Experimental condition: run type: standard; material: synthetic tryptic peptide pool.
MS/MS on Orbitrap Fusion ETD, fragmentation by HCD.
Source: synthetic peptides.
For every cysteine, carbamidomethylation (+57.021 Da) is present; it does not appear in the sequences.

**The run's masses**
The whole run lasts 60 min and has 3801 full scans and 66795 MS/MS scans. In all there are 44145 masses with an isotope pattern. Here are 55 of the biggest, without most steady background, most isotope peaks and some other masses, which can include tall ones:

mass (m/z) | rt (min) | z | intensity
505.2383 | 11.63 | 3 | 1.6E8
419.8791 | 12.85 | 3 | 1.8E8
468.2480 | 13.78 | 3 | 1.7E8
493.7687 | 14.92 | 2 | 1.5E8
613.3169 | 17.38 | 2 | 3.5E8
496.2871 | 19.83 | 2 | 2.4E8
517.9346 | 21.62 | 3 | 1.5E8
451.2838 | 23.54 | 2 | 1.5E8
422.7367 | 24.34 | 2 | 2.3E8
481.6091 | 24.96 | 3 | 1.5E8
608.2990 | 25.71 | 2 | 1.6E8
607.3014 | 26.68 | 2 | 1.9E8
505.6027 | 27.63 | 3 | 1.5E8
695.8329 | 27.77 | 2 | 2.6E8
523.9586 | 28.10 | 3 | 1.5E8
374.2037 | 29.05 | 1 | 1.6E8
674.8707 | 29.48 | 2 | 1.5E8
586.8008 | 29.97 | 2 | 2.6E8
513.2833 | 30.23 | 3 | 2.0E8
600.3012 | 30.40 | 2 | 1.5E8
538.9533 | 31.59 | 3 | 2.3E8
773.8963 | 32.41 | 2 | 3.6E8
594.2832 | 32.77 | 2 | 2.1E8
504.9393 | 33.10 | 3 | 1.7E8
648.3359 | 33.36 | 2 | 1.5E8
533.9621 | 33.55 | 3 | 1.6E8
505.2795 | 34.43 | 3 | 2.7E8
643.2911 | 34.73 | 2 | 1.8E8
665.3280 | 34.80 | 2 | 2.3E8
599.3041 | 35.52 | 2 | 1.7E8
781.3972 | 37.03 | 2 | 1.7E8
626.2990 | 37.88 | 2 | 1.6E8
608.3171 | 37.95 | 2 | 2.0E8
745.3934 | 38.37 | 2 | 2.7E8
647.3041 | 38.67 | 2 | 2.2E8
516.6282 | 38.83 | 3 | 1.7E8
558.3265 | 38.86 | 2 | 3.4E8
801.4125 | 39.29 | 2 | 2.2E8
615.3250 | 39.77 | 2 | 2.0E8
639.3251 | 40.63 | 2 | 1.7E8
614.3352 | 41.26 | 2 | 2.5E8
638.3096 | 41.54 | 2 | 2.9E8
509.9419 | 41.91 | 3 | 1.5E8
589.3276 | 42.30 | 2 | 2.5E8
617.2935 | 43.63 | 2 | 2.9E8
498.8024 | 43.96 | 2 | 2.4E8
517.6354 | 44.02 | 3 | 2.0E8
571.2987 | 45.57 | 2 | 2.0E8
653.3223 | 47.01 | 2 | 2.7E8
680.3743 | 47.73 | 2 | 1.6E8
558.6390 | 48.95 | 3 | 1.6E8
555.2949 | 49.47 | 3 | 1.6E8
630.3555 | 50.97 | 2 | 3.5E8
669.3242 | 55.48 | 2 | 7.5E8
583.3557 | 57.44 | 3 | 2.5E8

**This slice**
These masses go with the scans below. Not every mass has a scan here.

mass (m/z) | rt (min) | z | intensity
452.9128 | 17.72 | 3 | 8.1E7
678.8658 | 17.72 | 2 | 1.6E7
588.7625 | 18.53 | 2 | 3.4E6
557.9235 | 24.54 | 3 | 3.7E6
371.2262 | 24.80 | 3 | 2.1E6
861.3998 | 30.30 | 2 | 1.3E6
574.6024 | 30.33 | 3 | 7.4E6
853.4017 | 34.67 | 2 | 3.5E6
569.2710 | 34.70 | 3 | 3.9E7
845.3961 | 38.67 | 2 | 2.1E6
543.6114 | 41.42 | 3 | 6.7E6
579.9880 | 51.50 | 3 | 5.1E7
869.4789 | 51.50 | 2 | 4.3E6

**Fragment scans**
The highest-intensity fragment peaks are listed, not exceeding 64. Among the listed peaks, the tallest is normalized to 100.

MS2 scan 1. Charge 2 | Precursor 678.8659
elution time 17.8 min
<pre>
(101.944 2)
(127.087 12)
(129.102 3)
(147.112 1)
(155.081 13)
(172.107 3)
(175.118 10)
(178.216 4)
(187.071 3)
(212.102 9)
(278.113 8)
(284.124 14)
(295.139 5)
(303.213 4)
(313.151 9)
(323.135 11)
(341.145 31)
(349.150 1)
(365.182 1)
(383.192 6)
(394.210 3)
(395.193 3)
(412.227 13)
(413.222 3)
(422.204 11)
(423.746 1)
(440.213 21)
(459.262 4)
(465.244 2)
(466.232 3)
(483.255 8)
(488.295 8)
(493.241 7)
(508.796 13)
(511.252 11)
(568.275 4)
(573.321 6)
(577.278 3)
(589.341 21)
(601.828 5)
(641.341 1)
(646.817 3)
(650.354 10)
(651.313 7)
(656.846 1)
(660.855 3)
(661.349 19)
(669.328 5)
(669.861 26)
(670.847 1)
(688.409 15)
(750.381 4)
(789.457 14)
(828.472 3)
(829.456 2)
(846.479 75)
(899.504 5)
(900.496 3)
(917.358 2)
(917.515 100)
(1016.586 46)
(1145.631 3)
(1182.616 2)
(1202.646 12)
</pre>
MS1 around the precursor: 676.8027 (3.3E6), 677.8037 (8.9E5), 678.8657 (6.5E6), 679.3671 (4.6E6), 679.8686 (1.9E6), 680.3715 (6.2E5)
First choice: GPGEVAGTVTGQKR (confident)
Annotation: a2 127.09 | b2 155.08 | y1 175.12 | GE internal 187.07 | b3 212.10 | PGE internal 284.12 | y2 303.21 | a4 313.15 | b4-H2O 323.14 | b4 341.15 | PGEV internal 383.19 | b5-H2O 422.20 | y8++ 423.75 | b5 440.21 | y9++ 459.26 | a6 483.26 | y4 488.30 | b6-H2O 493.24 | y10++ 508.80 | b6 511.25 | b7 568.28 | y11++ 573.32 | y5 589.34 | y12++ 601.83 | y13++ 650.35 | b8-H2O 651.31 | p-H2O++ 669.86 | y6 688.41 | b9-H2O 750.38 | y7 789.46 | y8-H2O 828.47 | y8-NH3 829.46 | y8 846.48 | y9-H2O 899.50 | y9-NH3 900.50 | y9 917.52 | y10 1016.59 | y11 1145.63 | b13 1182.62 | y12 1202.65

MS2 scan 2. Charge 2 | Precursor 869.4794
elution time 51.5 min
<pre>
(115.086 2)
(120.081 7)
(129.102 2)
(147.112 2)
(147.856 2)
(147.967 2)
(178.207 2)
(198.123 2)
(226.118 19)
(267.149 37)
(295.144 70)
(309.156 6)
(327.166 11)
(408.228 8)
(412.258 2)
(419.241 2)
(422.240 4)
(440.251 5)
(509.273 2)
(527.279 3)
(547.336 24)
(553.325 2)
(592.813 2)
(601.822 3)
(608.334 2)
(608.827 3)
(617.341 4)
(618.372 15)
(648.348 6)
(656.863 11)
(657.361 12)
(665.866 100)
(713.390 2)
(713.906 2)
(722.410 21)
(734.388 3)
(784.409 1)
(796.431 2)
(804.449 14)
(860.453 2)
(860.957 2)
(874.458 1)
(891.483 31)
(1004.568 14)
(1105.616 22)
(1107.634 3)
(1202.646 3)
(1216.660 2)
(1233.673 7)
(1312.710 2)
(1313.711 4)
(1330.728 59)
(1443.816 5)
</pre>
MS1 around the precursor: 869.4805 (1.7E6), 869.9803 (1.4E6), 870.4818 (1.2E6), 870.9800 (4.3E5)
First choice: FFLPQTLSWAPRFK (confident)
Annotation: immonium F 120.08 | y1-H2O 129.10 | y1 147.11 | PQ-CO internal 198.12 | PQ internal 226.12 | a2 267.15 | b2 295.14 | PQT-H2O internal 309.16 | PQT internal 327.17 | b3 408.23 | LPQT internal 440.25 | PQTLS internal 527.28 | y4 547.34 | y10-H2O++ 608.33 | y10-NH3++ 608.83 | y10++ 617.34 | y5 618.37 | y11-H2O++ 656.86 | y11-H2O++ iso1 657.36 | y11++ 665.87 | y12++ 722.41 | b6 734.39 | b13++ 796.43 | y6 804.45 | p-NH3++ 860.96 | y7-NH3 874.46 | y7 891.48 | y8 1004.57 | y9 1105.62 | y10 1233.67 | y11-H2O 1312.71 | y11-NH3 1313.71 | y11 1330.73 | y12 1443.82

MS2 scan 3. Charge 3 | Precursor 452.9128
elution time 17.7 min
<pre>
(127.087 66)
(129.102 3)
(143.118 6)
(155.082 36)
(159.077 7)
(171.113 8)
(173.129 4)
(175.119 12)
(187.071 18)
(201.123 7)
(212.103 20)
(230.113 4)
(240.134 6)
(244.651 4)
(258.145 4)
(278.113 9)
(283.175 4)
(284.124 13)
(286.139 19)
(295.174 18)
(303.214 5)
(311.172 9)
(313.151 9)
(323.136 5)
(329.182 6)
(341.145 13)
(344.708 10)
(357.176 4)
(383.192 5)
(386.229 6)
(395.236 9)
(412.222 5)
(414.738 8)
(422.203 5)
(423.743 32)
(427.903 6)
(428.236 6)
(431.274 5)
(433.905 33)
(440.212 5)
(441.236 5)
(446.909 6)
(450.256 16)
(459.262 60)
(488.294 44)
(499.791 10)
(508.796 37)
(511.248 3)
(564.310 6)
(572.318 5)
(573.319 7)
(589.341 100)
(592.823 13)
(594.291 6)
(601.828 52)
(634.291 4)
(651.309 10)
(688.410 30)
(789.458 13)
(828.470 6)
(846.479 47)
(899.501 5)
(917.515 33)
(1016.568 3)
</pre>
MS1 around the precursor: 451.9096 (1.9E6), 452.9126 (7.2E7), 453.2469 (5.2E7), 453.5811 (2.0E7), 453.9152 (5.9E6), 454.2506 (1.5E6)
Same neutral mass as scan 1, in a different charge state and at about the same time. Recurring here: scan 1's y7, y8, y8++, y9, y9++, y10++, y11++ and y12++.
First choice: GPGEVAGTVTGQKR (confident)
Annotation: a2 127.09 | VA-CO internal 143.12 | b2 155.08 | GT internal 159.08 | VA internal 171.11 | TV-CO internal 173.13 | y1 175.12 | GE internal 187.07 | TV internal 201.12 | b3 212.10 | AGT internal 230.11 | GTV-H2O internal 240.13 | y4++ 244.65 | GTV internal 258.15 | PGE internal 284.12 | GEV internal 286.14 | y5++ 295.17 | y2 303.21 | a4 313.15 | b4-H2O 323.14 | VAGT internal 329.18 | b4 341.15 | y6++ 344.71 | GEVA internal 357.18 | PGEV internal 383.19 | y7-H2O++ 386.23 | y7++ 395.24 | a5 412.22 | y8-H2O++ 414.74 | b5-H2O 422.20 | y8++ 423.74 | y3 431.27 | y13+++ 433.91 | b5 440.21 | p-H2O+++ 446.91 | y9-H2O++ 450.26 | y9++ 459.26 | y4 488.29 | y10-H2O++ 499.79 | y10++ 508.80 | b6 511.25 | y11-H2O++ 564.31 | y5-NH3 572.32 | y11++ 573.32 | y5 589.34 | y12-H2O++ 592.82 | y12++ 601.83 | b8-H2O 651.31 | y6 688.41 | y7 789.46 | y8-H2O 828.47 | y8 846.48 | y9-H2O 899.50 | y9 917.52

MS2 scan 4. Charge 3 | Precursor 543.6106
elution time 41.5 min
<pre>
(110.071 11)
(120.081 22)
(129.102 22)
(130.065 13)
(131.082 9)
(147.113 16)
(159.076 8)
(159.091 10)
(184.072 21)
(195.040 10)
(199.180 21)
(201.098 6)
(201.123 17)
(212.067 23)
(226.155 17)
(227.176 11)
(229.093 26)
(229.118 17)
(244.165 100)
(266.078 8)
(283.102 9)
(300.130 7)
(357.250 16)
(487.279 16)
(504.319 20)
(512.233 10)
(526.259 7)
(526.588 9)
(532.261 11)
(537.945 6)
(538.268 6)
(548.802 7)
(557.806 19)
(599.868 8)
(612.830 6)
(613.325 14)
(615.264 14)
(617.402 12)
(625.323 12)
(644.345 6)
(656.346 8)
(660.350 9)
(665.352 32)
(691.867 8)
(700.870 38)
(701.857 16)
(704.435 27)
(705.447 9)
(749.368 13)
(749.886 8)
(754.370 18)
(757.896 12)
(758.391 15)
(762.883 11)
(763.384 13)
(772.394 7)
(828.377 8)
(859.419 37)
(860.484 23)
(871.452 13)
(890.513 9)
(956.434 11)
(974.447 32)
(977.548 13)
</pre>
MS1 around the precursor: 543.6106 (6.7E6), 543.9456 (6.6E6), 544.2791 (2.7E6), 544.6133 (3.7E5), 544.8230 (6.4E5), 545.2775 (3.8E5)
First choice: NNASQHSWSLFLPK (confident)
Annotation: immonium H 110.07 | immonium F 120.08 | y1-H2O 129.10 | AS-CO internal 131.08 | y1 147.11 | AS internal 159.08 | immonium W 159.09 | a2 201.10 | SL internal 201.12 | b2-NH3 212.07 | y2-H2O 226.16 | b2 229.09 | y2 244.17 | b3-NH3 283.10 | b3 300.13 | y3 357.25 | y4 504.32 | y9-H2O++ 548.80 | y9++ 557.81 | y10-H2O++ 612.83 | y10-NH3++ 613.33 | y5 617.40 | y11-H2O++ 656.35 | y11++ 665.35 | y12-H2O++ 691.87 | y12++ 700.87 | y6 704.44 | y6 iso1 705.45 | y13++ 757.90 | y13++ iso1 758.39 | y7 890.51 | y8 977.55

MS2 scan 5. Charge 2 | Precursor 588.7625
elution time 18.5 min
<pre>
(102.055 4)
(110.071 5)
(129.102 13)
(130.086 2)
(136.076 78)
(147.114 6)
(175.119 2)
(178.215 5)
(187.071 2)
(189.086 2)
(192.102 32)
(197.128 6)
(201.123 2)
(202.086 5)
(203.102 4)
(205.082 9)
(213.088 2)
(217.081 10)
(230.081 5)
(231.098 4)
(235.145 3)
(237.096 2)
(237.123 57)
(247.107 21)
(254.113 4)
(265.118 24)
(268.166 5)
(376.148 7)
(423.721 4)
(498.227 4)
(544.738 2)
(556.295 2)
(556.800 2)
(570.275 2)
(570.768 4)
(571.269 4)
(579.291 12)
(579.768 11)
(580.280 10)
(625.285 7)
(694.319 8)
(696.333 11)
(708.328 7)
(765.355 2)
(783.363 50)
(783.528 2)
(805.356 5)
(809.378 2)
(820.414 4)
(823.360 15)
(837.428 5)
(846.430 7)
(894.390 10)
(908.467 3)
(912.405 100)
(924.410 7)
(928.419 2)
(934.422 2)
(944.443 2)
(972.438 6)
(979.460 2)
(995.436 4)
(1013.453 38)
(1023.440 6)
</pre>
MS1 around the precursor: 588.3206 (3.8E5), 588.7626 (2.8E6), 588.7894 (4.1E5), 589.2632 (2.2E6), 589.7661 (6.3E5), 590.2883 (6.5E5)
First choice: YTESARYTDA (confident)
Annotation: immonium E 102.06 | immonium Y 136.08 | y2-H2O 187.07 | ES-CO internal 189.09 | TE-CO internal 203.10 | y2 205.08 | TE-H2O internal 213.09 | ES internal 217.08 | TE internal 231.10 | a2 237.12 | b2-H2O 247.11 | b2 265.12 | b3-H2O 376.15 | y9-H2O++ 498.23 | y6 696.33 | b6 708.33 | y7-H2O 765.36 | y7 783.36 | y8-H2O 894.39 | y8 912.41 | a8 944.44 | b8 972.44 | y9-H2O 995.44 | y9 1013.45

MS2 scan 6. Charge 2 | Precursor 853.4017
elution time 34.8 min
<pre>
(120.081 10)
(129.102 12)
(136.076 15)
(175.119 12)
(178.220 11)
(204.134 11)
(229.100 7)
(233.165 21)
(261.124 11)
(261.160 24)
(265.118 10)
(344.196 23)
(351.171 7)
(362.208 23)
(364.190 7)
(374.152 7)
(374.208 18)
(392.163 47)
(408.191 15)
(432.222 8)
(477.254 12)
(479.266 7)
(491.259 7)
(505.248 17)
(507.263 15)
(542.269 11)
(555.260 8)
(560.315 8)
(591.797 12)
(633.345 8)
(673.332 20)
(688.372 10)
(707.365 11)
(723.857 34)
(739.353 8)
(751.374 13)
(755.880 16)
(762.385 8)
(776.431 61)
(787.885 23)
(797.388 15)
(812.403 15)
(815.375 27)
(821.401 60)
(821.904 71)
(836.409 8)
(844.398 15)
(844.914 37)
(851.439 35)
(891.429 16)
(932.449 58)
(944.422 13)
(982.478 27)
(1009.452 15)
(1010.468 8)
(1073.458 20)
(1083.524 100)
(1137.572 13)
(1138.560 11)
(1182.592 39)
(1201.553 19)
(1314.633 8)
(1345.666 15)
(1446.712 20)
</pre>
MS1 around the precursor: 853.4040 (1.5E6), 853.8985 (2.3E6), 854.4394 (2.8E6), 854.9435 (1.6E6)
First choice: MPYLKEEPYFGM(ox)GK (confident)
Annotation: immonium F 120.08 | y1-H2O 129.10 | immonium Y 136.08 | y2 204.13 | b2 229.10 | y4-CH4SO 344.20 | y3 351.17 | b3-H2O 374.15 | PYL internal 374.21 | b3 392.16 | y4 408.19 | a4 477.25 | y5-CH4SO 491.26 | b4 505.25 | y5 555.26 | b5 633.35 | y12-CH4SO++ 707.37 | y12++ 739.35 | y7-CH4SO 751.37 | y13-CH4SO++ 755.88 | b6 762.39 | y13++ 787.89 | y7 815.38 | p-CH4SO++ 821.40 | p-CH4SO++ iso1 821.90 | p-H2O++ 844.40 | b7 891.43 | y8 944.42 | y9-CH4SO 1009.45 | y9-CH4SO iso1 1010.47 | y9 1073.46 | y10-CH4SO 1137.57 | y10-CH4SO iso1 1138.56 | y10 1201.55 | y11 1314.63

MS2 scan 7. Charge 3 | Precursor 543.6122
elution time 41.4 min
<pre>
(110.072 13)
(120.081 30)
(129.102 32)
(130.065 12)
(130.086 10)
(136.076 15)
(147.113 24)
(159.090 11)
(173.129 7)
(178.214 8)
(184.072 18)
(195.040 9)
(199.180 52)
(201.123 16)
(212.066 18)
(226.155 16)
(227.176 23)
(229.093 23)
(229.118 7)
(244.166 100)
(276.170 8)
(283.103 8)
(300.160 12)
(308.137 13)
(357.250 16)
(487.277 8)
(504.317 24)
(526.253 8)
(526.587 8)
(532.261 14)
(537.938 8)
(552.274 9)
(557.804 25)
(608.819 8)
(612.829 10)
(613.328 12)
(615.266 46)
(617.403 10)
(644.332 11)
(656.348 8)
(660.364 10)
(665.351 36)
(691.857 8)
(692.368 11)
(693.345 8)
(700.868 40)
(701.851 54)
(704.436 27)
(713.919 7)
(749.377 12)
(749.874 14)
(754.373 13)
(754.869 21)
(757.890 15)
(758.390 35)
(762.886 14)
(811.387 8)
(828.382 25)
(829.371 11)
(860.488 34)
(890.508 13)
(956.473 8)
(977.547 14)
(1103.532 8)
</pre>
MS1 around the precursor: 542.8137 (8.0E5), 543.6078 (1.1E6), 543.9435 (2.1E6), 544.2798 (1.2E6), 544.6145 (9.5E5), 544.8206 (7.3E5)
Same precursor as scan 4 and at about the same time. Shared peaks include scan 4's y5, y6, y7, y8, y9++, y11++, y12++ and y13++.
First choice: NNASQHSWSLFLPK (confident)
Annotation: immonium H 110.07 | immonium F 120.08 | y1-H2O 129.10 | y1-NH3 130.09 | y1 147.11 | immonium W 159.09 | SL-CO internal 173.13 | SL internal 201.12 | b2-NH3 212.07 | y2-H2O 226.16 | b2 229.09 | y2 244.17 | b3-NH3 283.10 | y3 357.25 | y4 504.32 | p-NH3+++ 537.94 | y9++ 557.80 | y10-H2O++ 612.83 | y10-NH3++ 613.33 | y5 617.40 | y11-H2O++ 656.35 | y11++ 665.35 | y12-H2O++ 691.86 | y12-H2O++ iso1 692.37 | y12++ 700.87 | y6 704.44 | y13-NH3++ 749.38 | y13-NH3++ iso1 749.87 | y13++ 757.89 | y7 890.51 | y8 977.55

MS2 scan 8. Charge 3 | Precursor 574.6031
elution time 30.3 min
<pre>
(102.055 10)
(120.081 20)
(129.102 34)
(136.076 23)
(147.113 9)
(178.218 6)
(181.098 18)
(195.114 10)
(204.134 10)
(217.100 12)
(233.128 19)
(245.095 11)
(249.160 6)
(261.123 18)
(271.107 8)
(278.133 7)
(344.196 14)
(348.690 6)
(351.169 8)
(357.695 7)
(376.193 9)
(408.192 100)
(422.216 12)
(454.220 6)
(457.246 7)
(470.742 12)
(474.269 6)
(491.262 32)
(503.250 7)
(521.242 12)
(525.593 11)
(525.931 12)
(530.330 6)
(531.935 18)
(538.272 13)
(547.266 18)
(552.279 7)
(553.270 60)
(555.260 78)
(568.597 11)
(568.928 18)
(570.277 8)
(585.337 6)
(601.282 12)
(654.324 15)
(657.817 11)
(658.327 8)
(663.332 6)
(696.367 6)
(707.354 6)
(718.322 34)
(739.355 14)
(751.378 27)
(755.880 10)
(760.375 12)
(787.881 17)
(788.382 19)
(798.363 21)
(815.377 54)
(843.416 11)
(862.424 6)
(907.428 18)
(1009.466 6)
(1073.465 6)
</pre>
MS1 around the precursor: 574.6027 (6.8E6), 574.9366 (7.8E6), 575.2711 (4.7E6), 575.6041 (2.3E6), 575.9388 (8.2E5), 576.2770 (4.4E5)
Relative to scan 6, the neutral mass is about 16.00 Da heavier. Shared peaks include scan 6's y2, y3, y4, y5, y7, y9, y12++ and y13++. Shifted by that mass: that scan's b2 to 245.10, b4 to 521.24, b7 to 907.43.
First choice: M(ox)PYLKEEPYFGM(ox)GK (confident)
Annotation: immonium E 102.06 | immonium F 120.08 | y1-H2O 129.10 | immonium Y 136.08 | y1 147.11 | b2-CH4SO 181.10 | y2 204.13 | a2 217.10 | PY-CO internal 233.13 | b2 245.10 | PY internal 261.12 | y5++ 278.13 | y4-CH4SO 344.20 | y3 351.17 | y4 408.19 | b7++ 454.22 | b4-CH4SO 457.25 | y5-CH4SO 491.26 | b4 521.24 | y13+++ 525.59 | y13+++ iso1 525.93 | p-CH4SO+++ 553.27 | y5 555.26 | p-H2O+++ 568.60 | p-NH3+++ 568.93 | b5-CH4SO 585.34 | y10++ 601.28 | y6-CH4SO 654.32 | y12-CH4SO++ 707.35 | y6 718.32 | y12++ 739.36 | y7-CH4SO 751.38 | y13-CH4SO++ 755.88 | b6-H2O 760.38 | y13++ 787.88 | y13++ iso1 788.38 | y7 815.38 | b7-CH4SO 843.42 | b7 907.43 | y9-CH4SO 1009.47 | y9 1073.47

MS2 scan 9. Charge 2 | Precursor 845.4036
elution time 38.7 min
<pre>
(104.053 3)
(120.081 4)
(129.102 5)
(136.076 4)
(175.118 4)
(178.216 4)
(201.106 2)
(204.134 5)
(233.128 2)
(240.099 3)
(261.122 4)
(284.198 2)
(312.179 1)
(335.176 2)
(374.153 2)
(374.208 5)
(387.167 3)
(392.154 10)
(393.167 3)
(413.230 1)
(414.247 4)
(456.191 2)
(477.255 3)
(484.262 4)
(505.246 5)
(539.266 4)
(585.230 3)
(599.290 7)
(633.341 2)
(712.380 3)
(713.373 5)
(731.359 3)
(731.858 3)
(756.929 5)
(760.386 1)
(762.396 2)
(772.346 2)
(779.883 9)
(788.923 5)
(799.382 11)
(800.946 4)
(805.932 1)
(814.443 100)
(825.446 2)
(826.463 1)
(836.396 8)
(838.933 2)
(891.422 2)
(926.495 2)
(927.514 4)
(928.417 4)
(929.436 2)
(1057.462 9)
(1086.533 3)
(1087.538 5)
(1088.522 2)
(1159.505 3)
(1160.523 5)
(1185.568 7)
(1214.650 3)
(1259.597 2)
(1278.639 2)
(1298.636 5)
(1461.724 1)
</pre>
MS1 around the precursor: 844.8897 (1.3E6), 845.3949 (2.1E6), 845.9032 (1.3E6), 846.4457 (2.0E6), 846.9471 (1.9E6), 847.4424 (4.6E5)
Against scan 6, the neutral mass is about 16.00 Da lighter. Recurring here: that scan's b3, b4, b5, b6, b7 and y2. Moved by the same mass: scan 6's y3 to 335.18, y5 to 539.27, y7 to 799.38, y8 to 928.42, y9 to 1057.46.
First choice: MPYLKEEPYFGMGK (confident)
Annotation: immonium M 104.05 | immonium F 120.08 | y1-H2O 129.10 | immonium Y 136.08 | a2 201.11 | y2 204.13 | y3 335.18 | b3-H2O 374.15 | PYL internal 374.21 | b3 392.15 | y8-NH3++ 456.19 | a4 477.26 | b4 505.25 | y5 539.27 | b5 633.34 | y12++ 731.36 | y12++ iso1 731.86 | PYLKEE internal 760.39 | b6 762.40 | b13++ 772.35 | y13++ 779.88 | y7 799.38 | p-H2O++ 836.40 | b7 891.42 | y8 928.42 | y8 iso1 929.44 | y9 1057.46 | y10 1185.57 | b10 1298.64 | y12 1461.72

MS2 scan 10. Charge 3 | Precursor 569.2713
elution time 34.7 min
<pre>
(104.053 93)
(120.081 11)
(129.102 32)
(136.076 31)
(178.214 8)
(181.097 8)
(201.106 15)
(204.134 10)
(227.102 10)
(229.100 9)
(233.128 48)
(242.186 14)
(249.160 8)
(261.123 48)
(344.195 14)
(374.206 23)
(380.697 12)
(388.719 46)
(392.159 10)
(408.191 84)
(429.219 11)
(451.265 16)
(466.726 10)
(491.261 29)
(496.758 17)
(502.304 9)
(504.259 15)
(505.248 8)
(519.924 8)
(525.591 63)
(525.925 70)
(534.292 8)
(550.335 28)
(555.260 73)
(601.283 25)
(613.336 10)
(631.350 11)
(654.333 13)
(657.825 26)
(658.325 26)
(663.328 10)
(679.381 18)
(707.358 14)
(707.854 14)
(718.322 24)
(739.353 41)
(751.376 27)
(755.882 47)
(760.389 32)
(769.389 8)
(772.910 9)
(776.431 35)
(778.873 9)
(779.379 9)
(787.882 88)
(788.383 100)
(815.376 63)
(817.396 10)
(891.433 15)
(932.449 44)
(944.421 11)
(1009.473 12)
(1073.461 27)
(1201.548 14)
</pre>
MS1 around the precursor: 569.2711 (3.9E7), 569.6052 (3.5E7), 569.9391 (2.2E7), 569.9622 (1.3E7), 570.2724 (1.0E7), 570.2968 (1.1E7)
The same neutral mass as scan 6, in a different charge state and at about the same time. The peaks in common include that scan's y4, y5, y7, y8, y9, y10, y12++ and y13++.
First choice: MPYLKEEPYFGM(ox)GK (confident)
Annotation: immonium M 104.05 | immonium F 120.08 | y1-H2O 129.10 | immonium Y 136.08 | a2 201.11 | y2 204.13 | EP internal 227.10 | b2 229.10 | LK internal 242.19 | y4-CH4SO 344.20 | PYL internal 374.21 | y4 408.19 | y5-CH4SO 491.26 | PYLK internal 502.30 | b4 505.25 | y13+++ 525.59 | y13+++ iso1 525.93 | YLKE internal 534.29 | y5 555.26 | y10++ 601.28 | PYLKE internal 631.35 | y6-CH4SO 654.33 | y11++ 657.83 | y11++ iso1 658.33 | y12-CH4SO++ 707.36 | y12-CH4SO++ iso1 707.85 | y6 718.32 | y12++ 739.35 | y7-CH4SO 751.38 | y13-CH4SO++ 755.88 | PYLKEE internal 760.39 | y13-H2O++ 778.87 | y13-H2O++ iso1 779.38 | y13++ 787.88 | y13++ iso1 788.38 | y7 815.38 | b7 891.43 | y8 944.42 | y9-CH4SO 1009.47 | y9 1073.46 | y10 1201.55
Probably co-isolated: YPRLEGTDPEVLYR (3+), giving b2 261.12 | y3 451.27 | y4 550.34 | y5 679.38 | y6 776.43 | b8 932.45

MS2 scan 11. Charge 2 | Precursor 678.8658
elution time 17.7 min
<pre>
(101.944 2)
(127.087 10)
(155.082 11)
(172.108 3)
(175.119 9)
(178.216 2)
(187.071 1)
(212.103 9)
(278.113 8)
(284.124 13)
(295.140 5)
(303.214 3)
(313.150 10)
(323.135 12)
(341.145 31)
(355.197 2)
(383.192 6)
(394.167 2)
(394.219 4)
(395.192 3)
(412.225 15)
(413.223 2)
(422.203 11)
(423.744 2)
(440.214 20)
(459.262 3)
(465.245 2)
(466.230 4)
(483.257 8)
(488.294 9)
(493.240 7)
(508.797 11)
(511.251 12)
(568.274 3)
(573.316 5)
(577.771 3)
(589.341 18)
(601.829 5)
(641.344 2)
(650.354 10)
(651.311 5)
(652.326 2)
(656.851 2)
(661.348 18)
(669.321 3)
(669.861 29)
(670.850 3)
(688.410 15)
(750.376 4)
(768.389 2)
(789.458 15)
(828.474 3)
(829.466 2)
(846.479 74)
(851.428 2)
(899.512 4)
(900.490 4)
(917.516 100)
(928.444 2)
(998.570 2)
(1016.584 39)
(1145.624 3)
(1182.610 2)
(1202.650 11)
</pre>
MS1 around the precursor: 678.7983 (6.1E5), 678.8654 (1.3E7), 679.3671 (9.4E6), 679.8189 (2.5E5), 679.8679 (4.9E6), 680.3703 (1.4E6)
The same precursor as scan 1 and at about the same time. Recurring here: scan 1's y9++, y10, y10++, y11, y11++, y12, y12++ and y13++.
First choice: GPGEVAGTVTGQKR (confident)
Annotation: a2 127.09 | b2 155.08 | y1 175.12 | GE internal 187.07 | b3 212.10 | PGE internal 284.12 | y2 303.21 | a4 313.15 | b4-H2O 323.14 | b4 341.15 | PGEV internal 383.19 | a5 412.23 | a5 iso1 413.22 | b5-H2O 422.20 | y8++ 423.74 | b5 440.21 | y9++ 459.26 | a6 483.26 | y4 488.29 | b6-H2O 493.24 | y10++ 508.80 | b6 511.25 | b7 568.27 | y11++ 573.32 | y5 589.34 | y12++ 601.83 | y13-H2O++ 641.34 | y13++ 650.35 | b8-H2O 651.31 | b8-H2O iso1 652.33 | b8 669.32 | p-H2O++ 669.86 | y6 688.41 | b9-H2O 750.38 | b9 768.39 | y7 789.46 | y8-H2O 828.47 | y8-H2O iso1 829.47 | y8 846.48 | b10-H2O 851.43 | y9-H2O 899.51 | y9-NH3 900.49 | y9 917.52 | y10-H2O 998.57 | y10 1016.58 | y11 1145.62 | b13 1182.61 | y12 1202.65

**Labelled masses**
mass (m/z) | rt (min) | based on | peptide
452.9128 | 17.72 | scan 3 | GPGEVAGTVTGQKR
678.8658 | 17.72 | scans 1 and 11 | GPGEVAGTVTGQKR
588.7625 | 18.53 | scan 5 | YTESARYTDA
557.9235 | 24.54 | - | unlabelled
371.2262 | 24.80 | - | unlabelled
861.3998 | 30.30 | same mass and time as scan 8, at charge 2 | M(ox)PYLKEEPYFGM(ox)GK
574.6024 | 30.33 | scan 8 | M(ox)PYLKEEPYFGM(ox)GK
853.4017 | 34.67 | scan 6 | MPYLKEEPYFGM(ox)GK
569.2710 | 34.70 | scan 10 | MPYLKEEPYFGM(ox)GK
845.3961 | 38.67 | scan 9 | MPYLKEEPYFGMGK
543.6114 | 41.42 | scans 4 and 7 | NNASQHSWSLFLPK
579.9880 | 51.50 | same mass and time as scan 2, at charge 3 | FFLPQTLSWAPRFK
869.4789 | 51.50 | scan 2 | FFLPQTLSWAPRFK